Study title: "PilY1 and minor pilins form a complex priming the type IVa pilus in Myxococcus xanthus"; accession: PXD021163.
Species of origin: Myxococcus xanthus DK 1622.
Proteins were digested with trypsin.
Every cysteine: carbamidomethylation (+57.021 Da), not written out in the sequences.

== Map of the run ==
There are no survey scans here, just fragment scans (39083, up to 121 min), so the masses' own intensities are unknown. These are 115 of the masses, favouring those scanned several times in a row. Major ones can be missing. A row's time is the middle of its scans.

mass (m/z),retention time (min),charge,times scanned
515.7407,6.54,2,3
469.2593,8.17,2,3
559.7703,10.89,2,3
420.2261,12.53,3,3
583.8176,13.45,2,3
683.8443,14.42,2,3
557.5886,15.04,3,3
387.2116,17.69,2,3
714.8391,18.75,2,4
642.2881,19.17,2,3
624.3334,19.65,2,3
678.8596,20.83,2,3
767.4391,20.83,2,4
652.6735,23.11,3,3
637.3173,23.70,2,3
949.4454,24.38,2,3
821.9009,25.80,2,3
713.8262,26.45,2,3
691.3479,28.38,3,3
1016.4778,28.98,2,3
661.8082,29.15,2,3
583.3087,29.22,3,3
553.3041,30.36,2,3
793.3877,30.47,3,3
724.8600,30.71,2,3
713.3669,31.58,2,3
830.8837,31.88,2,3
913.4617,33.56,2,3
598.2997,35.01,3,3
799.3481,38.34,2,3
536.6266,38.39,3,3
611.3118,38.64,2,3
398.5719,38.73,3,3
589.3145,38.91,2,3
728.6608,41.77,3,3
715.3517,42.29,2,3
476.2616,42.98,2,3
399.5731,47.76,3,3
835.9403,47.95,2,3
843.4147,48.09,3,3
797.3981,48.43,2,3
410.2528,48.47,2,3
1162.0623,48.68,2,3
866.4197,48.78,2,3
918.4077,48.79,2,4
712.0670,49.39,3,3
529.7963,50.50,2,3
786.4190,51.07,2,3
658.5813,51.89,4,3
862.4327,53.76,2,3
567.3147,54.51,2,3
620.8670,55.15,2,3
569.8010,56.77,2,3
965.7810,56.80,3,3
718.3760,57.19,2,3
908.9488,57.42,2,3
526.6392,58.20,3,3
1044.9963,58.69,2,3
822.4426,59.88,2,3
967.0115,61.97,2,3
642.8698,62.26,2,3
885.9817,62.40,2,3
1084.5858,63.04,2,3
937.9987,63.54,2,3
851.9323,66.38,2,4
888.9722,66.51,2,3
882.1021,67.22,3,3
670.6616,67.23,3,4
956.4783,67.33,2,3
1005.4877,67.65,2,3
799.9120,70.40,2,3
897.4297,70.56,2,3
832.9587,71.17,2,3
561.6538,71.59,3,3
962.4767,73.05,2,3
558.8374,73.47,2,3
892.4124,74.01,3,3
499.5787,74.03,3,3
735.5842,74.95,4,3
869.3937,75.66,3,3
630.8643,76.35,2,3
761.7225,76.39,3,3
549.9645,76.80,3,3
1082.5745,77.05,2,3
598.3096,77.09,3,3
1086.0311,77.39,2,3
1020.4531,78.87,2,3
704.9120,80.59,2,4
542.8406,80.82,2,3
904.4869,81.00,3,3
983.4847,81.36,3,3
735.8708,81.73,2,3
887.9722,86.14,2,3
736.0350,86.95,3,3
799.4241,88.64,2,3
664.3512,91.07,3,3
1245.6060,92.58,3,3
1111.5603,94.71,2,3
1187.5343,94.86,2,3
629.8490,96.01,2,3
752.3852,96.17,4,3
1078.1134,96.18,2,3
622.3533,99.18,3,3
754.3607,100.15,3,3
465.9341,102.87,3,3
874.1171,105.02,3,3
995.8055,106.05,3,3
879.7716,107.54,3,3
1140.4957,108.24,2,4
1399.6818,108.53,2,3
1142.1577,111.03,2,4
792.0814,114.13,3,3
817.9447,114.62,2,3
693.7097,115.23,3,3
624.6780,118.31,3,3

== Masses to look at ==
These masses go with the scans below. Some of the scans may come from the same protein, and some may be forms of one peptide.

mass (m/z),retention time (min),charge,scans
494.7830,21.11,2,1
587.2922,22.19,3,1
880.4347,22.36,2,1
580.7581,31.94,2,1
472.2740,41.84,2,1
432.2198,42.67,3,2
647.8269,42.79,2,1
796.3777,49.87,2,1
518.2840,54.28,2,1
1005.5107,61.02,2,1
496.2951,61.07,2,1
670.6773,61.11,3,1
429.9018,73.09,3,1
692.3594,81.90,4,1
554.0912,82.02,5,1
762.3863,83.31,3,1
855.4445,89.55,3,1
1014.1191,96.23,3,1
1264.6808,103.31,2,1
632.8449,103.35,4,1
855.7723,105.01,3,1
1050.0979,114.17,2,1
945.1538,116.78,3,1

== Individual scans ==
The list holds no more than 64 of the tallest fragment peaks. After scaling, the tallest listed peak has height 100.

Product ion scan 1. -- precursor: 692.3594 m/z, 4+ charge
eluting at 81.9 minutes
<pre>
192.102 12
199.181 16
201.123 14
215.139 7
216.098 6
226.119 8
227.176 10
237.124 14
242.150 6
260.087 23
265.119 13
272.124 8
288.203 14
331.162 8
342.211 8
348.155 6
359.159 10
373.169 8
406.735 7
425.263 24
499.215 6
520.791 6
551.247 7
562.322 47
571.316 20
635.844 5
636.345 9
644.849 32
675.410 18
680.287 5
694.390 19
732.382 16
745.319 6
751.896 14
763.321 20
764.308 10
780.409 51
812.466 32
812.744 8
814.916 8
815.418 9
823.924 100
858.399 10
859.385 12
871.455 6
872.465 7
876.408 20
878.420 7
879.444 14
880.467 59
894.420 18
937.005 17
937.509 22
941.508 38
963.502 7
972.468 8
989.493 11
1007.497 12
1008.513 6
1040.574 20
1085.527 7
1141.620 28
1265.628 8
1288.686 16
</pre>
Likeliest peptide: YTTNAETLLLSGDVFTVEHIHHIR
Chance of being right: 99%
Ion assignments: int LL-CO 199.18, int LS 201.12, int TL 215.14, int TN 216.10, int LL 227.18, a2 237.12, int SGD 260.09, b2 265.12, int GDV 272.12, y2 288.20, b3-H2O 348.16, int SGDV 359.16, int LSGD 373.17, y6 2+ 406.74, y3 425.26, y8 2+ 520.79, b5 551.25, y4 562.32, y9 2+ 571.32, y10-H2O 2+ 635.84, y10 2+ 644.85, y5 675.41, b6 680.29, y11 2+ 694.39, y12 2+ 751.90, b7-H2O 763.32, b7-NH3 764.31, y13 2+ 780.41, y6 812.47, y14-H2O 2+ 814.92, y14-NH3 2+ 815.42, y14 2+ 823.92, y15-H2O 2+ 871.46, b8-H2O 876.41, y15 2+ 880.47, b8 894.42, y16 2+ 937.01, y16 2+ 13C 937.51, y7 941.51, b9-H2O 989.49, b9 1007.50, y8 1040.57, y9 1141.62, y10 1288.69

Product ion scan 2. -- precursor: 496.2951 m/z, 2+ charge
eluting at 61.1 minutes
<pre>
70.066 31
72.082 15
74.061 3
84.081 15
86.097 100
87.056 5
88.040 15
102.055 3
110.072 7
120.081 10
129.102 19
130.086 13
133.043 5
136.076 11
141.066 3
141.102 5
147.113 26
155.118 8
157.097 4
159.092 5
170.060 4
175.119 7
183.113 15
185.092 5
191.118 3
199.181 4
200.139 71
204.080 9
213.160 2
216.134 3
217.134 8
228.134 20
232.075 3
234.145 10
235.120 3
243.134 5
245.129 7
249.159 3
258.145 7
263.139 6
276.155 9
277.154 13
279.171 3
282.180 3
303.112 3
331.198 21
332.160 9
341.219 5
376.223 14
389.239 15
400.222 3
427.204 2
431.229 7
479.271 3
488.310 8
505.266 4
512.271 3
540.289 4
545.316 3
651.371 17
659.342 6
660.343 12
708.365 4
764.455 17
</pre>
Likeliest peptide: NLIYVLEK
Chance of being right: 99%
Ion assignments: Imm-V 72.08, Imm-K-NH3 84.08, Imm-L/I 86.10, a1 87.06, Imm-E 102.06, y1-H2O 129.10, y1-NH3 130.09, Imm-Y 136.08, y1 147.11, a2 200.14, int VL 213.16, b2 228.13, int LE 243.13, int IY-CO 249.16, y2-H2O 258.15, int YV 263.14, y2 276.16, int IY 277.15, b3 341.22, int IYV 376.22, y3 389.24, y4 488.31, int YVLE 505.27, y5 651.37, y6 764.46

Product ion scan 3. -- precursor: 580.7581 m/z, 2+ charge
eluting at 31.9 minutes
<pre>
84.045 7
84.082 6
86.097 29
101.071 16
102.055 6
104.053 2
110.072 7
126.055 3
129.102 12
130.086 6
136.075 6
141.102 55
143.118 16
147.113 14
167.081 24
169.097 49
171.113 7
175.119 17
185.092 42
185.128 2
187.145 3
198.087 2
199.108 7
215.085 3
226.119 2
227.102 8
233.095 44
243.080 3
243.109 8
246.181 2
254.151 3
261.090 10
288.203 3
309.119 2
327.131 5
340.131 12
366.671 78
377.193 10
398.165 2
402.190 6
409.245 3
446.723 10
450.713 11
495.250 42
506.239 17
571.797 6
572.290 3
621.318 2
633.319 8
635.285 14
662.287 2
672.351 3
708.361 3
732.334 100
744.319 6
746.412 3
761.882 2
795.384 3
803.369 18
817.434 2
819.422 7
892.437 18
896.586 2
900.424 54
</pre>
Likeliest peptide: EMPAPEEAMR
Chance of being right: 99%
Ion assignments: Imm-E-H2O 84.05, a1 102.06, Imm-M 104.05, int PA-CO 141.10, int PA 169.10, y1 175.12, int PE-CO 199.11, int PE 227.10, a2 233.10, b2-H2O 243.08, b2 261.09, b3-H2O 340.13, y6 2+ 366.67, y3 377.19, y7 2+ 402.19, y8 2+ 450.71, y4 506.24, y5 635.29, y6 732.33, y7 803.37, y8 900.42

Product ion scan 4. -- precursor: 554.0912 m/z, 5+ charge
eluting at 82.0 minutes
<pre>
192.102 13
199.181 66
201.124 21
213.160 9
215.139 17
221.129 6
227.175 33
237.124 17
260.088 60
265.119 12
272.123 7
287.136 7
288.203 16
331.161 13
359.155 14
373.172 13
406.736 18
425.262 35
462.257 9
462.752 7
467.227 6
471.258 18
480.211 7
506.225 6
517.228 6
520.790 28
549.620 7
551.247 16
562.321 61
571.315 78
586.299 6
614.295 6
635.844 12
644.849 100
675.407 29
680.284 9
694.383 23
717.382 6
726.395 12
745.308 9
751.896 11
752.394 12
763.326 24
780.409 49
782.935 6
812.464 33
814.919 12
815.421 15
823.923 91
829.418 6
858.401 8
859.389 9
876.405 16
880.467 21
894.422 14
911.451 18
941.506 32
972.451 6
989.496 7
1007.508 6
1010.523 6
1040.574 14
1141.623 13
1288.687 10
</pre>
The same neutral mass as scan 1, at another charge and at about the same time. Shared peaks include scan 1's y9 2+, y10, y10 2+, y11 2+, y12 2+, y13 2+, y14 2+ and y15 2+.
Likeliest peptide: YTTNAETLLLSGDVFTVEHIHHIR
Chance of being right: 99%
Ion assignments: int LL-CO 199.18, int LS 201.12, int TL 215.14, int LL 227.18, a2 237.12, int SGD 260.09, b2 265.12, int GDV 272.12, int TNA 287.14, y2 288.20, int SGDV 359.16, int LSGD 373.17, y6 2+ 406.74, y3 425.26, int TVEH 467.23, y7 2+ 471.26, b4 480.21, y8 2+ 520.79, y14 3+ 549.62, b5 551.25, y4 562.32, y9 2+ 571.32, y10-H2O 2+ 635.84, y10 2+ 644.85, y5 675.41, b6 680.28, y11 2+ 694.38, y12 2+ 751.90, y12 2+ 13C 752.39, b7-H2O 763.33, y13 2+ 780.41, y6 812.46, y14-H2O 2+ 814.92, y14-H2O 2+ 13C 815.42, y14 2+ 823.92, b8-H2O 876.41, y15 2+ 880.47, b8 894.42, y7 941.51, b9-H2O 989.50, b9 1007.51, y8 1040.57, y9 1141.62, y10 1288.69

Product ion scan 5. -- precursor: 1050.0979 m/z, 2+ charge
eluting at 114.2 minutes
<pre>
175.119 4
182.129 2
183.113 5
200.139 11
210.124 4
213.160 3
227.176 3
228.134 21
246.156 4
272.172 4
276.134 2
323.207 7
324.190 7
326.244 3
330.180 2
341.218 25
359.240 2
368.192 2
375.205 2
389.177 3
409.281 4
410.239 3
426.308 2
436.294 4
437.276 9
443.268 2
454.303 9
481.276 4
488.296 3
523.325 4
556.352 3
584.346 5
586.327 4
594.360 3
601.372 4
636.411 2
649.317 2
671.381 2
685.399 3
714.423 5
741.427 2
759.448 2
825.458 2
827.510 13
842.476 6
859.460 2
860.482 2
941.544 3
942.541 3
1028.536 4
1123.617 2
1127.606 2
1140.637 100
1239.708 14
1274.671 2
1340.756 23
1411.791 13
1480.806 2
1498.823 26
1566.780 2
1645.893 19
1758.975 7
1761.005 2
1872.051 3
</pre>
Likeliest peptide: QVLLFSATVPTDIQNLIAR
Chance of being right: 99%
Ion assignments: y1 175.12, a2 200.14, b2-H2O 210.12, int VL 213.16, int LL 227.18, b2 228.13, y2 246.16, b3-H2O 323.21, b3-NH3 324.19, int VLL 326.24, b3 341.22, y3 359.24, a4 426.31, b4-H2O 436.29, b4-NH3 437.28, b4 454.30, b5-NH3 584.35, b5 601.37, b6-NH3 671.38, y6 714.42, b7-H2O 741.43, b7 759.45, y7 827.51, b8-H2O 842.48, b8 860.48, b9-H2O 941.54, y8 942.54, y10-NH3 1123.62, y10 1140.64, y11 1239.71, y12 1340.76, y13 1411.79, y14-H2O 1480.81, y14 1498.82, y15 1645.89, y16 1758.98, y17 1872.05

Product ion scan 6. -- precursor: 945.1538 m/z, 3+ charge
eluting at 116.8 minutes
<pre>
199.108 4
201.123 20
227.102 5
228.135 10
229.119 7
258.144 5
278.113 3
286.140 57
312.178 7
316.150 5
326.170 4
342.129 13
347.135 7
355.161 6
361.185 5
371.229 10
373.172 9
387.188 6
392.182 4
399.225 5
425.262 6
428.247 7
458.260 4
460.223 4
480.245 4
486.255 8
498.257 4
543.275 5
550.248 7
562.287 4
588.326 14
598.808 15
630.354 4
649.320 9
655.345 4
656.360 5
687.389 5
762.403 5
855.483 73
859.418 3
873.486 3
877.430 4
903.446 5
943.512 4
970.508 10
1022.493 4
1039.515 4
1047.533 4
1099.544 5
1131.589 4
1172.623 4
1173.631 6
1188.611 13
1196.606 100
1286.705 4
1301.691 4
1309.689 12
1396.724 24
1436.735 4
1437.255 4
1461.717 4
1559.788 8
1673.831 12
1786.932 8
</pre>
Likeliest peptide: GIDISGLEYVINYSLPEDPAVYLHR
Chance of being right: 99%
Ion assignments: int PE-CO 199.11, int IS 201.12, int PE 227.10, int IN 228.14, int ID 229.12, a3 258.14, int NY 278.11, b3 286.14, y2 312.18, int DIS 316.15, int PED 342.13, a4 371.23, int DISG 373.17, int SGLE 387.19, int EYV 392.18, b4 399.23, y3 425.26, y7 2+ 428.25, a5 458.26, b5 486.26, b6 543.28, y4 588.33, y10 2+ 598.81, y11 2+ 655.35, b7 656.36, y5 687.39, y7 855.48, y8 970.51, b10 1047.53, y9 1099.54, y10 1196.61, y11 1309.69, y12 1396.72, y13 1559.79, y14 1673.83, y15 1786.93

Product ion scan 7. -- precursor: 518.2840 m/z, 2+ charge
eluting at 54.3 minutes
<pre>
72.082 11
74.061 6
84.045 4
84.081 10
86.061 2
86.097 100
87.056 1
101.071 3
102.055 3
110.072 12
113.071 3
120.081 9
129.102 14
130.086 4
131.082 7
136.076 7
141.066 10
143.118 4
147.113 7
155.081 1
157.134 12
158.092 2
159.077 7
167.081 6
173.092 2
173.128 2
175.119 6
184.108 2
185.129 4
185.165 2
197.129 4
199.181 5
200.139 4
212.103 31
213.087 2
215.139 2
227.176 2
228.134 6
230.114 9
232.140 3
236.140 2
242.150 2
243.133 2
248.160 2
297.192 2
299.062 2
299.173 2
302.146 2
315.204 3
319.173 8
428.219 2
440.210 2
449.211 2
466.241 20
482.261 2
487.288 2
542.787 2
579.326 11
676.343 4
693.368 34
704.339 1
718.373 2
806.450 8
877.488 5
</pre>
Likeliest peptide: GTAINLFSGR
Chance of being right: 99%
Ion assignments: Imm-T 74.06, Imm-L/I 86.10, Imm-N 87.06, Imm-F 120.08, a2 131.08, b2-H2O 141.07, int TA-H2O 155.08, int AI-CO 157.13, y1-NH3 158.09, b2 159.08, int TA 173.09, y1 175.12, int AI 185.13, int IN-CO 200.14, b3-H2O 212.10, int IN 228.13, b3 230.11, y2 232.14, int AIN 299.17, y3-NH3 302.15, y3 319.17, b5-NH3 440.21, y4-NH3 449.21, y4 466.24, y5 579.33, y6-NH3 676.34, y6 693.37, y7 806.45, y8 877.49

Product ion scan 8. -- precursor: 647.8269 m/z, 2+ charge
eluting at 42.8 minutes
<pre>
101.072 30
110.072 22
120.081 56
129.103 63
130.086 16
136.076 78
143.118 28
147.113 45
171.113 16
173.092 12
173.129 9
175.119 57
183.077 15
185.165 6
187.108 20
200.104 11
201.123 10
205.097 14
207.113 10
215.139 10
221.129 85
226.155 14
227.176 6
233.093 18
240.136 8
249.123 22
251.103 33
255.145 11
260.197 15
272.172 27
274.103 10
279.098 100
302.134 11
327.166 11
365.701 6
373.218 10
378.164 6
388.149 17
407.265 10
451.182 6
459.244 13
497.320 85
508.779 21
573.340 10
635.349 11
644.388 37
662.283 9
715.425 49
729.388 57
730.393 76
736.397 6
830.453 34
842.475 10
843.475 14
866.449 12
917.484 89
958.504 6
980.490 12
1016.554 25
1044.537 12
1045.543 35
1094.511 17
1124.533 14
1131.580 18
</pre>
Likeliest peptide: YDVSDAFPKPR
Chance of being right: 99%
Ion assignments: Imm-F 120.08, Imm-Y 136.08, y1 175.12, int VS 187.11, int PK 226.16, a2 251.10, y2-NH3 255.15, y2 272.17, int SDA 274.10, b2 279.10, int DVS 302.13, b3 378.16, y8 2+ 459.24, y4 497.32, y9 2+ 508.78, y5 644.39, y6 715.43, y7 830.45, y8 917.48, y9 1016.55, y10 1131.58

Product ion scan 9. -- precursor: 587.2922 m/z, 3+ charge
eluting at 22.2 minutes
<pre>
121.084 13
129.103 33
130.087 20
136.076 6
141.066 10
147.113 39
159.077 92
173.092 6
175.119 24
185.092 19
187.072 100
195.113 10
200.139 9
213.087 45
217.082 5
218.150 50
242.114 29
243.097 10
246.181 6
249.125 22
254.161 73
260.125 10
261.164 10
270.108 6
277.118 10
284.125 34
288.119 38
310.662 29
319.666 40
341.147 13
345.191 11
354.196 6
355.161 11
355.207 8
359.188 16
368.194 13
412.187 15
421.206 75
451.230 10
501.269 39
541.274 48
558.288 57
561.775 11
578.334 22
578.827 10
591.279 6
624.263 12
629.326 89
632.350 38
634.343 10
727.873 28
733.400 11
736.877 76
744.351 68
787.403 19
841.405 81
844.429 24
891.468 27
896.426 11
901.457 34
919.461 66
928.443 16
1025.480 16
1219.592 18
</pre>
Likeliest peptide: DATPRPPPSPDAGPGEAK
Chance of being right: 99%
Ion assignments: y1-H2O 129.10, y1-NH3 130.09, y1 147.11, a2 159.08, int AT 173.09, int PS 185.09, b2 187.07, int PP 195.11, y2-H2O 200.14, int PD 213.09, y2 218.15, int PR 254.16, a3 260.13, b3-H2O 270.11, int PDA 284.13, b3 288.12, b6-H2O 2+ 310.66, b6 2+ 319.67, int PDAG 341.15, int PGEA 355.16, int TPR 355.21, b7-H2O 2+ 359.19, b7 2+ 368.19, y9 2+ 421.21, b9-H2O 2+ 451.23, y5 501.27, b5 541.27, y6 558.29, y12 2+ 561.78, int PPPSPD 591.28, y7 629.33, int PRPPPS 632.35, y15-H2O 2+ 727.87, y15 2+ 736.88, y8 744.35, y16 2+ 787.40, y9 841.41, a9 891.47, b9-H2O 901.46, b9 919.46, y10 928.44, y13 1219.59

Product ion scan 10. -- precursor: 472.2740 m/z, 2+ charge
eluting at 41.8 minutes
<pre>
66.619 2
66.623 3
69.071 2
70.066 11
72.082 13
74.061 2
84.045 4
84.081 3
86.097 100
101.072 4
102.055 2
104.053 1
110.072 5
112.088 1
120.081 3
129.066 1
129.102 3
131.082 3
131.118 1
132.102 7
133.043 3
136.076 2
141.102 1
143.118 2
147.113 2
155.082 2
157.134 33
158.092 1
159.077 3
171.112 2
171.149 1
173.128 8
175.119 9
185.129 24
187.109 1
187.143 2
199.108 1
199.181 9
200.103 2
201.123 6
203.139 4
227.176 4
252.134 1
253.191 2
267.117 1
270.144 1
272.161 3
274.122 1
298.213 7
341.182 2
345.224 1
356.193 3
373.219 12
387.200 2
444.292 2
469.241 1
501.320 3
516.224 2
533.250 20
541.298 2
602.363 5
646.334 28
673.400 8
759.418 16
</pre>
Likeliest peptide: ALILCPTR
Chance of being right: 99%
Ion assignments: Imm-P 70.07, Imm-T 74.06, Imm-L/I 86.10, Imm-R-NH3 112.09, Imm-C(cam) 133.04, a2 157.13, y1-NH3 158.09, int PT-CO 171.11, y1 175.12, b2 185.13, int PT 199.11, int LI-CO 199.18, int LI 227.18, int LC 274.12, b3 298.21, y3-NH3 356.19, y3 373.22, y4-NH3 516.22, y4 533.25, y5 646.33, y6 759.42
Likely interfering peptide: SAIASAVLGR (2+), giving b2 159.08, b3 272.16, y3 345.22, y4 444.29, y6 602.36, y7 673.40

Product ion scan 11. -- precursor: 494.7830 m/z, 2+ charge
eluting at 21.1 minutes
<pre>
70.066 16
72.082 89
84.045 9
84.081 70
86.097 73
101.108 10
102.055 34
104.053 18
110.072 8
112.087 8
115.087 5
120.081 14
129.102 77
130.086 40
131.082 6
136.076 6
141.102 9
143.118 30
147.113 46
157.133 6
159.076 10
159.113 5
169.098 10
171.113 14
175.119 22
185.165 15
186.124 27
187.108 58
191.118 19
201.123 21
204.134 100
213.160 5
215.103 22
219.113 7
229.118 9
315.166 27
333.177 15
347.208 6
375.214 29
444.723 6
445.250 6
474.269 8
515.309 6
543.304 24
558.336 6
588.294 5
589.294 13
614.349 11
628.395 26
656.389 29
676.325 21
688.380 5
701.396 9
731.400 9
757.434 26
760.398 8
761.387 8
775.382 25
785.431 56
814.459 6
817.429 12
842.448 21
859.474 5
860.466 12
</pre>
Likeliest peptide: AFRPAIEGK
Chance of being right: 99%
Ion assignments: Imm-P 70.07, Imm-E-H2O 84.05, Imm-K-NH3 84.08, Imm-L/I 86.10, Imm-K 101.11, Imm-E 102.06, Imm-R-NH3 112.09, Imm-F 120.08, y1-H2O 129.10, y1-NH3 130.09, int PA-CO 141.10, y1 147.11, int PA 169.10, y2-H2O 186.12, y2-NH3 187.11, a2 191.12, y2 204.13, b2 219.11, y3-H2O 315.17, y3 333.18, b3 375.21, a5 515.31, b5 543.30, y6 614.35, a6 628.40, b6 656.39, a7 757.43, b7 785.43, a8 814.46, b8 842.45

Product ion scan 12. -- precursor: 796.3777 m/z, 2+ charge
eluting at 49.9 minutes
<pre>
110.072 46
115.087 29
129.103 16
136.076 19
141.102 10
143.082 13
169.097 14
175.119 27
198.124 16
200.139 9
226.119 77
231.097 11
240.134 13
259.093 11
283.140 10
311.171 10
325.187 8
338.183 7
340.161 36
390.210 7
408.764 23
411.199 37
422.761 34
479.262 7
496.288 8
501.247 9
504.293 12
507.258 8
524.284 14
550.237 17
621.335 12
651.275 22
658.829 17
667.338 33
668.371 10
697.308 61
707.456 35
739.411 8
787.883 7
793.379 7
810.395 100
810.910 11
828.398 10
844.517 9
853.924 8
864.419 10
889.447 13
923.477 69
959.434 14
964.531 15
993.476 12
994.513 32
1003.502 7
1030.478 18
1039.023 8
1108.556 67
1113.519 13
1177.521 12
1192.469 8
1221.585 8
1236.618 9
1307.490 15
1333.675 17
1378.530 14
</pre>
Likeliest peptide: EEPQNAIIFCNTR
Chance of being right: 99%
Ion assignments: y1 175.12, a2 231.10, b2 259.09, int PQN 340.16, y3 390.21, int PQNA 411.20, int PQNAI 524.28, y4 550.24, b6-H2O 651.28, y11-NH3 2+ 658.83, y11 2+ 667.34, y5 697.31, y6 810.40, y7 923.48, y8 994.51, y9 1108.56, y10 1236.62, y11 1333.68

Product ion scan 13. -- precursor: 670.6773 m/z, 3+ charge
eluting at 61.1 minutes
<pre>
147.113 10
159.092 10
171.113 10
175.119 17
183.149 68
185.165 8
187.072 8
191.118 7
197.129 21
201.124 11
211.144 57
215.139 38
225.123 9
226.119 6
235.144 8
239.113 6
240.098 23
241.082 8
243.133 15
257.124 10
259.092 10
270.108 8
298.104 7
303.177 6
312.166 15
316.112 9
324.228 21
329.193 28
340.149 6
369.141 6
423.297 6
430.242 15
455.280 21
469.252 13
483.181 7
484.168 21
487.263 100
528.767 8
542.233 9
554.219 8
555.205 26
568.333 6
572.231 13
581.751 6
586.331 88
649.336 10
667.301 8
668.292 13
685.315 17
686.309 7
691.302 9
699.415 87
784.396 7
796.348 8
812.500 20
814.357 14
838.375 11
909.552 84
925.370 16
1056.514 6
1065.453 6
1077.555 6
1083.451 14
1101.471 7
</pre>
Likeliest peptide: QQEDALEEGTPIIVGTPGR
Chance of being right: 99%
Ion assignments: y1 175.12, int PI-CO 183.15, int DA 187.07, int PI 211.14, int LE-CO 215.14, int LE-H2O 225.12, b2-H2O 239.11, b2-NH3 240.10, int EE-H2O 241.08, int LE 243.13, b2 257.12, int EE 259.09, int EDA-H2O 298.10, y3-NH3 312.17, int EDA 316.11, int PII 324.23, y3 329.19, b3-NH3 369.14, int PIIV 423.30, y4 430.24, y9 2+ 455.28, y5-H2O 469.25, b4-H2O 483.18, b4-NH3 484.17, y5 487.26, b5-H2O 554.22, b5-NH3 555.21, b5 572.23, y6 586.33, b6-H2O 667.30, b6-NH3 668.29, b6 685.32, y7 699.42, b7-H2O 796.35, y8 812.50, b7 814.36, y9 909.55, b10-H2O 1083.45, b10 1101.47

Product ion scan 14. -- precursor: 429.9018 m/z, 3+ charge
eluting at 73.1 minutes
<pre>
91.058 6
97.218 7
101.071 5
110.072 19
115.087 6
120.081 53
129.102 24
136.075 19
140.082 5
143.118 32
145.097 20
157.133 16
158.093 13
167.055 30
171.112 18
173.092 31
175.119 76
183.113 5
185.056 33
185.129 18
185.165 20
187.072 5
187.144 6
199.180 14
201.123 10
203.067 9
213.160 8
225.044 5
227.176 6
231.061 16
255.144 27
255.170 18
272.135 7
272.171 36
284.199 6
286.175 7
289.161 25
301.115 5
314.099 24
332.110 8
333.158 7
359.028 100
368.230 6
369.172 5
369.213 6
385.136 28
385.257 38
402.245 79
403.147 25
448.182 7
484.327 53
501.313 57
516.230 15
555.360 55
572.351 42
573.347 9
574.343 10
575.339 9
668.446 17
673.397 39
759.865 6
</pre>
Likeliest peptide: DDTALVTAVLNR
Chance of being right: 99%
Ion assignments: y1-NH3 158.09, y1 175.12, a2 203.07, b2 231.06, y2-NH3 272.14, int ALV 284.20, int TAL 286.18, y2 289.16, b3-H2O 314.10, b3 332.11, b4-H2O 385.14, y3 402.25, b4 403.15, y4 501.31, b5 516.23, y5 572.35, y6 673.40

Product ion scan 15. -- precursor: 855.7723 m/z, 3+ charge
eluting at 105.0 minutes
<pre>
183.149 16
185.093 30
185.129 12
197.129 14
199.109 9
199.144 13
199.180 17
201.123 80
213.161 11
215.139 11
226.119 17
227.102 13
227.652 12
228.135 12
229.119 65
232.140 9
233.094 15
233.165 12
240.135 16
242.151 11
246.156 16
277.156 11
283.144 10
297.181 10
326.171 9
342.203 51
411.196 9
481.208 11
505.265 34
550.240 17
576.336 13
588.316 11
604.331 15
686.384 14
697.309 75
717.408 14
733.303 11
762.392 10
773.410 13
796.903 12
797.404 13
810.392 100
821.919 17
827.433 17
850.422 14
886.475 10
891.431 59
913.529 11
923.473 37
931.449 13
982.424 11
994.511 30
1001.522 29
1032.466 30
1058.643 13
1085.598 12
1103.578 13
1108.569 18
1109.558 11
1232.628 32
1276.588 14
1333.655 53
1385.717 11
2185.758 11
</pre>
Against scan 12, the neutral mass is about 973.55 Da heavier. Shared peaks include scan 12's y4, y5, y6, y7, y8, y9 and y11. Moved by the same mass: scan 12's b2 to 1232.63 (b10 here).
Likeliest peptide: N[Deamidated]LIYVLEKEEPQNAIIFCNTR
Chance of being right: 98%
Ion assignments: int AI 185.13, int EP-CO 199.11, a2 201.12, int VL 213.16, int PQ 226.12, int EP 227.10, b2 229.12, int IY 277.16, b3 342.20, int PQNA 411.20, b4 505.27, y4 550.24, a5 576.34, b5 604.33, y5 697.31, b6 717.41, y6 810.39, b14 2+ 821.92, y7 923.47, y8 994.51, b9-H2O 1085.60, b9 1103.58, y9 1108.57, b10 1232.63, y11 1333.66

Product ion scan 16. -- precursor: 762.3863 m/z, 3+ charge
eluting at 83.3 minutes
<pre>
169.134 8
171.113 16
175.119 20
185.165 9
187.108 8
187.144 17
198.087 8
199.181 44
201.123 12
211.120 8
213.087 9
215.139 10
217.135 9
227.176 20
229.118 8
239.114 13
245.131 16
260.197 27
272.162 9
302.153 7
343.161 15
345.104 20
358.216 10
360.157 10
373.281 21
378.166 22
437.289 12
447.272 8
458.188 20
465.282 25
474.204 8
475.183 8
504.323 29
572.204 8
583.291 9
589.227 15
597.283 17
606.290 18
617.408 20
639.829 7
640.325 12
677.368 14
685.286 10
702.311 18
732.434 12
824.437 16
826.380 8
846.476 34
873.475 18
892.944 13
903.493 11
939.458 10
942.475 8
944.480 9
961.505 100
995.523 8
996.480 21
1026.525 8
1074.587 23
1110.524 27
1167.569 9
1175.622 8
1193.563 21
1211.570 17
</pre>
Likeliest peptide: no reliable match

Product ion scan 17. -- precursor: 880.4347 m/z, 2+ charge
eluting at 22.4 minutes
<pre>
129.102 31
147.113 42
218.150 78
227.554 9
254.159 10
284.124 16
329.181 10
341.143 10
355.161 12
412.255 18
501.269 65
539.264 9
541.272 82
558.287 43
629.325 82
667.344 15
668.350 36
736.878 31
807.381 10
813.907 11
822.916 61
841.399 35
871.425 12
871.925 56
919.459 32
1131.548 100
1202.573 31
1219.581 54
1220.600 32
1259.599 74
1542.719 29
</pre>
Same neutral mass as scan 9, at another charge and at about the same time. Recurring here: that scan's b9, y1, y2, y5, y6, y7, y9 and y15 2+.
Likeliest peptide: DATPRPPPSPDAGPGEAK
Chance of being right: 99%
Ion assignments: y1-H2O 129.10, y1 147.11, y2 218.15, int PR 254.16, int PDA 284.12, y3-H2O 329.18, int PDAG 341.14, int PGEA 355.16, y5 501.27, b5 541.27, y6 558.29, y7 629.33, y15 2+ 736.88, b17 2+ 807.38, y17-H2O 2+ 813.91, y17 2+ 822.92, y9 841.40, parent-H2O 2+ 871.43, parent-NH3 2+ 871.93, b9 919.46, b11 1131.55, b12 1202.57, b13 1259.60, b16 1542.72

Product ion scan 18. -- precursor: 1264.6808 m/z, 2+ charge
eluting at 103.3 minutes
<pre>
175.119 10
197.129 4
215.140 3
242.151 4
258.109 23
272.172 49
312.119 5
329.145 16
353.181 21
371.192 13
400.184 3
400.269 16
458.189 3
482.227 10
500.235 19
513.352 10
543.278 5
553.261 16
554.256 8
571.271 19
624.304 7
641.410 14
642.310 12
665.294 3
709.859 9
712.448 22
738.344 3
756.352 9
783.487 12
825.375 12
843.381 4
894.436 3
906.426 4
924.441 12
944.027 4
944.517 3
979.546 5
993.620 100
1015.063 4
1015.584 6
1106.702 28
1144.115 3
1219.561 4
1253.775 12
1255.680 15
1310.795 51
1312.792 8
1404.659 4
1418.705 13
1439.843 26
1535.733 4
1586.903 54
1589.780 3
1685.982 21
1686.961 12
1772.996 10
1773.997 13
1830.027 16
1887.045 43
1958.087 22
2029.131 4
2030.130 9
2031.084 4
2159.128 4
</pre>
Likeliest peptide: EIQEAAGGSVFEGFLPLAAQLKPR
Chance of being right: 99%
Ion assignments: y1 175.12, a2 215.14, int IQ 242.15, int QE 258.11, y2 272.17, int QEA 329.15, b3-H2O 353.18, b3 371.19, int QEAA 400.18, y3 400.27, b4-H2O 482.23, b4 500.24, y4 513.35, a5 543.28, b5-H2O 553.26, b5 571.27, b6-H2O 624.30, y5 641.41, b6 642.31, y6 712.45, b8-H2O 738.34, b8 756.35, y7 783.49, b9-H2O 825.38, b9 843.38, b10-H2O 924.44, y18 2+ 944.03, y19 2+ 979.55, y9 993.62, y20 2+ 1015.06, y10 1106.70, y11 1253.78, parent-H2O 2+ 1255.68, y12 1310.80, y13 1439.84, b15 1535.73, y14 1586.90, y15 1685.98, y16 1773.00, y16 13C 1774.00, y17 1830.03, y18 1887.05, y19 1958.09, y20 2029.13, y20 13C 2030.13

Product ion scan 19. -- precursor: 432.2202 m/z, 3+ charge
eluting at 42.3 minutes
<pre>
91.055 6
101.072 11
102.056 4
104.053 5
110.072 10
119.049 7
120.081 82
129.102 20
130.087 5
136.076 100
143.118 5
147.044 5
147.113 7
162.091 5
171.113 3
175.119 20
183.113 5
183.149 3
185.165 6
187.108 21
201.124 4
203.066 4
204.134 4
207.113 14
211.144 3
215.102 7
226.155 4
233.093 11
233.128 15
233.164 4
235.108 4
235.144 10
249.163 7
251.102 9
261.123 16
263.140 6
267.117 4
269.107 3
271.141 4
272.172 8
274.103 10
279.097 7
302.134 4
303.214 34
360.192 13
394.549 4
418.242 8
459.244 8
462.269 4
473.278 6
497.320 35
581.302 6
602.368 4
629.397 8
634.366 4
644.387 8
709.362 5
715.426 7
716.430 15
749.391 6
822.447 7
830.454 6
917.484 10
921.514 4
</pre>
The same neutral mass as scan 8, at another charge and at about the same time. Shared peaks include that scan's y1, y2, y4, y5, y6, y7, y8 and y8 2+.
Likeliest peptide: YDVSDAFPKPR
Chance of being right: 99%
Ion assignments: Imm-F 120.08, Imm-Y 136.08, y1 175.12, int VS 187.11, int SD 203.07, int DV 215.10, int PK 226.16, y4 2+ 249.16, a2 251.10, y2 272.17, int SDA 274.10, b2 279.10, int DVS 302.13, y8 2+ 459.24, y4 497.32, y5 644.39, y6 715.43, y7 830.45, y8 917.48

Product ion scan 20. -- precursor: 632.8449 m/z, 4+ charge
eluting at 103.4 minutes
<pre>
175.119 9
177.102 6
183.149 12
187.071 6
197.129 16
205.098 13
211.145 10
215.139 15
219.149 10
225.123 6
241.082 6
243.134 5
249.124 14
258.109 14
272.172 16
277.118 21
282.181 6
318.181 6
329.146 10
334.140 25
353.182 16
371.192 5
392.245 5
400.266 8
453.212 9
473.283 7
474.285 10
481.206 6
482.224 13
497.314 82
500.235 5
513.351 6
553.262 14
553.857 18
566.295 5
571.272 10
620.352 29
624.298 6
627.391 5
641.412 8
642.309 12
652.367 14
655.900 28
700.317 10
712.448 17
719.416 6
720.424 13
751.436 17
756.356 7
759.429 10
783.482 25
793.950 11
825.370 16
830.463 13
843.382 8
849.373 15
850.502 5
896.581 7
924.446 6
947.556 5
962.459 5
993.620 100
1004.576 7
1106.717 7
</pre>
Same neutral mass as scan 18, in a different charge state and at about the same time. Shared peaks include that scan's y1, y2, y3, y4, y5, y6, y7 and y9.
Likeliest peptide: EIQEAAGGSVFEGFLPLAAQLKPR
Chance of being right: 99%
Ion assignments: y1 175.12, int GF-CO 177.10, int LP-CO 183.15, int EG 187.07, int GF 205.10, int LP 211.15, a2 215.14, b2-H2O 225.12, b2 243.13, int FE-CO 249.12, int QE 258.11, y2 272.17, int FE 277.12, int PLA 282.18, int GFL 318.18, int QEA 329.15, int FEG 334.14, b3-H2O 353.18, b3 371.19, y7 2+ 392.25, y3 400.27, int FEGF 481.21, b4-H2O 482.22, y9 2+ 497.31, b4 500.24, y4 513.35, b5-H2O 553.26, y10 2+ 553.86, b5 571.27, b6-H2O 624.30, y11 2+ 627.39, y5 641.41, b6 642.31, y12 2+ 655.90, y6 712.45, y13 2+ 720.42, b8 756.36, y7 783.48, y14 2+ 793.95, b9-H2O 825.37, b9 843.38, b10-H2O 924.45, y9 993.62

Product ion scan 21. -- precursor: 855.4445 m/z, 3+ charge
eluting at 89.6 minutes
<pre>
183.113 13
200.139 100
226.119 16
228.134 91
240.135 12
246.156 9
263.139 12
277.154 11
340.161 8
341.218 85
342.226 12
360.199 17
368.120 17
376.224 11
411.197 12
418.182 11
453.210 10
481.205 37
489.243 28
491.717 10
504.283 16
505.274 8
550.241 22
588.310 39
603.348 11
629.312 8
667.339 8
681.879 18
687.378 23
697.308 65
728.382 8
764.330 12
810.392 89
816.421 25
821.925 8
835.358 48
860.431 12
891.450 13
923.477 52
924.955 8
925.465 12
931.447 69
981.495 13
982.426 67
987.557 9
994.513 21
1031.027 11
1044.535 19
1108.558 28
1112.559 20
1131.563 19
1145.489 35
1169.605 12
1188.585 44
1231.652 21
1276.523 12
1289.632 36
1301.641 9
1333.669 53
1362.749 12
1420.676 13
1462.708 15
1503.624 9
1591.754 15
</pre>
Compared with scan 15, this peptide measures about 0.98 Da lighter. Recurring here: scan 15's y4, y5, y6, y7, y8, y9 and y11. Moved by the same mass: that scan's b2 to 228.13, b3 to 341.22, b4 to 504.28, b5 to 603.35, b10 to 1231.65.
Likeliest peptide: NLIYVLEKEEPQNAIIFCNTR
Chance of being right: 99%
Ion assignments: a2 200.14, int PQ 226.12, b2 228.13, int YV 263.14, int IY 277.15, int PQN 340.16, b3 341.22, int IYV 376.22, int PQNA 411.20, y8-NH3 2+ 489.24, b4 504.28, y4 550.24, b5 603.35, y11 2+ 667.34, y5 697.31, y6 810.39, y14 2+ 860.43, y7 923.48, y15 2+ 924.96, y15 2+ 13C 925.47, y16 2+ 981.50, y8 994.51, y17 2+ 1031.03, y9 1108.56, y18 2+ 1112.56, b10 1231.65, y11 1333.67, y12 1462.71, y13 1591.75
Likely interfering peptide: HDDIPEGAFYMTGSIDEVVENAR (3+), giving y2 246.16, y3 360.20, b3 368.12, b4 481.21, y5 588.31, y6 687.38, y7 816.42, b8 835.36, y8 931.45, b9 982.43, y9 1044.54, y10 1131.56, b10 1145.49, y11 1188.59, b11 1276.52, y12 1289.63, y13 1420.68

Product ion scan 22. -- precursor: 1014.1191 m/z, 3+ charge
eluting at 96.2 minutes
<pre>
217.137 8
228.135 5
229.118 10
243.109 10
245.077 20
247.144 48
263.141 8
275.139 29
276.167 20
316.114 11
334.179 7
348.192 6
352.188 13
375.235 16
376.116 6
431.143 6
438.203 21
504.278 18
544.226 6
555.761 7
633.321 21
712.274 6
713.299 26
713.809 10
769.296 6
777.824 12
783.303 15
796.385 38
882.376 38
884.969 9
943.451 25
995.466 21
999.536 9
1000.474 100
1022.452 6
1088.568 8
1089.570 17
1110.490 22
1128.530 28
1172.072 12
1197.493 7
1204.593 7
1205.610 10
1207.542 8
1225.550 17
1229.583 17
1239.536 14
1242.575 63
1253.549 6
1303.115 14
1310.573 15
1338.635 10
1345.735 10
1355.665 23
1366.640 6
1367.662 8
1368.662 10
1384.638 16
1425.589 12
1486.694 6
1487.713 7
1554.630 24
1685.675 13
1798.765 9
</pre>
Likeliest peptide: LDACDHAVLDEADEMLNQGFYEEVTR
Chance of being right: 99%
Ion assignments: int LN 228.14, b2 229.12, int NQ 243.11, int DE 245.08, y2 276.17, int DEA 316.11, y3 375.24, int DEM 376.12, int DEAD 431.14, y4 504.28, y9-H2O 2+ 555.76, y5 633.32, b6 712.27, b13 2+ 713.30, b14 2+ 777.82, b7 783.30, y6 796.39, b8 882.38, y7 943.45, b9 995.47, y8 1000.47, b10 1110.49, y9 1128.53, y10-NH3 1225.55, b11 1239.54, y10 1242.58, b12 1310.57, y11-NH3 1338.64, y11 1355.67, b13 1425.59, y12 1486.69, b14 1554.63, b15 1685.68, b16 1798.77

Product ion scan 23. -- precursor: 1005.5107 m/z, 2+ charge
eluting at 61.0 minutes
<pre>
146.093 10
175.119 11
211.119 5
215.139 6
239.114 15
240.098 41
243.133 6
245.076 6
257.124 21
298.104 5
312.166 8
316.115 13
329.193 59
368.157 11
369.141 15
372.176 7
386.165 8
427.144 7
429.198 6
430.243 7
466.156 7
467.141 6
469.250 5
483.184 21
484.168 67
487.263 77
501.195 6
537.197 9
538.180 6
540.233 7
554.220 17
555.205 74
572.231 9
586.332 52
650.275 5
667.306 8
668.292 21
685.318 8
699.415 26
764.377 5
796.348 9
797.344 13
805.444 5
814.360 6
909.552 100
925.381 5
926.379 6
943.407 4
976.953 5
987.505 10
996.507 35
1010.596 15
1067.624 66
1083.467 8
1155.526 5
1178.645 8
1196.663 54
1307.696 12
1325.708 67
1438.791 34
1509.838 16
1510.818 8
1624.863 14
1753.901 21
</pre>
Same neutral mass as scan 13, at another charge and at about the same time. Recurring here: that scan's b7, y1, y3, y4, y5, y6, y7 and y9.
Likeliest peptide: QQEDALEEGTPIIVGTPGR
Chance of being right: 99%
Ion assignments: y1 175.12, int LE-CO 215.14, b2-H2O 239.11, b2-NH3 240.10, int LE 243.13, int ED 245.08, b2 257.12, int EDA-H2O 298.10, y3-NH3 312.17, int EDA 316.12, y3 329.19, b3-H2O 368.16, b3-NH3 369.14, int LEE 372.18, b3 386.17, int EDAL 429.20, y4 430.24, y5-H2O 469.25, b4-H2O 483.18, b4-NH3 484.17, y5 487.26, b4 501.20, b5-H2O 554.22, b5-NH3 555.21, b5 572.23, y6 586.33, b6-H2O 667.31, b6-NH3 668.29, b6 685.32, y7 699.42, b7-H2O 796.35, b7 814.36, y9 909.55, b8-NH3 926.38, b8 943.41, parent-H2O 2+ 996.51, y10 1010.60, y11 1067.62, b10-H2O 1083.47, y12-H2O 1178.65, y12 1196.66, y13-H2O 1307.70, y13 1325.71, y14 1438.79, y15 1509.84, y16 1624.86, y17 1753.90

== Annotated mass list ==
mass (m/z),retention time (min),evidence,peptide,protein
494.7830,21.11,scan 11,AFRPAIEGK,dedA
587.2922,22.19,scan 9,DATPRPPPSPDAGPGEAK,dedA
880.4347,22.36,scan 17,DATPRPPPSPDAGPGEAK,dedA
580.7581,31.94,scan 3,EMPAPEEAMR,dedA
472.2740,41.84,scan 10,ALILCPTR,dedA
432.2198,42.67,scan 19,YDVSDAFPKPR,dedA
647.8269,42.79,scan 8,YDVSDAFPKPR,dedA
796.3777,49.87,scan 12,EEPQNAIIFCNTR,dedA
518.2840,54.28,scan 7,GTAINLFSGR,dedA
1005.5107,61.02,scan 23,QQEDALEEGTPIIVGTPGR,dedA
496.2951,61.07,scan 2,NLIYVLEK,dedA
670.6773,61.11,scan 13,QQEDALEEGTPIIVGTPGR,dedA
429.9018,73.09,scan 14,DDTALVTAVLNR,dedA
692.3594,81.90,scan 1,YTTNAETLLLSGDVFTVEHIHHIR,dedA
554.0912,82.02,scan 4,YTTNAETLLLSGDVFTVEHIHHIR,dedA
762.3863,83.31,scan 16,unknown,-
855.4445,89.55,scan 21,NLIYVLEKEEPQNAIIFCNTR,dedA
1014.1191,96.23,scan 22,LDACDHAVLDEADEMLNQGFYEEVTR,dedA
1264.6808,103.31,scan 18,EIQEAAGGSVFEGFLPLAAQLKPR,dedA
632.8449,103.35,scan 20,EIQEAAGGSVFEGFLPLAAQLKPR,dedA
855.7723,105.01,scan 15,N[Deamidated]LIYVLEKEEPQNAIIFCNTR,dedA
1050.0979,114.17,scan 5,QVLLFSATVPTDIQNLIAR,dedA
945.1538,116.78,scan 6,GIDISGLEYVINYSLPEDPAVYLHR,dedA

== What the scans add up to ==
- Scans 1, 2, 3, 4, 5, 6, 7, 8, 9, 10, 11, 12, 13, 14, 15, 17, 18, 19, 20, 21, 22 and 23: 16 peptides of ATP-dependent helicase, DEAD/DEAH-box family (dedA, Q1D015). These scans cover residues 59-67, 100-107, 139-157, 169-194, 204-290, 331-355, 366-375, 395-404, 413-436 and 624-641 of its 808 residues.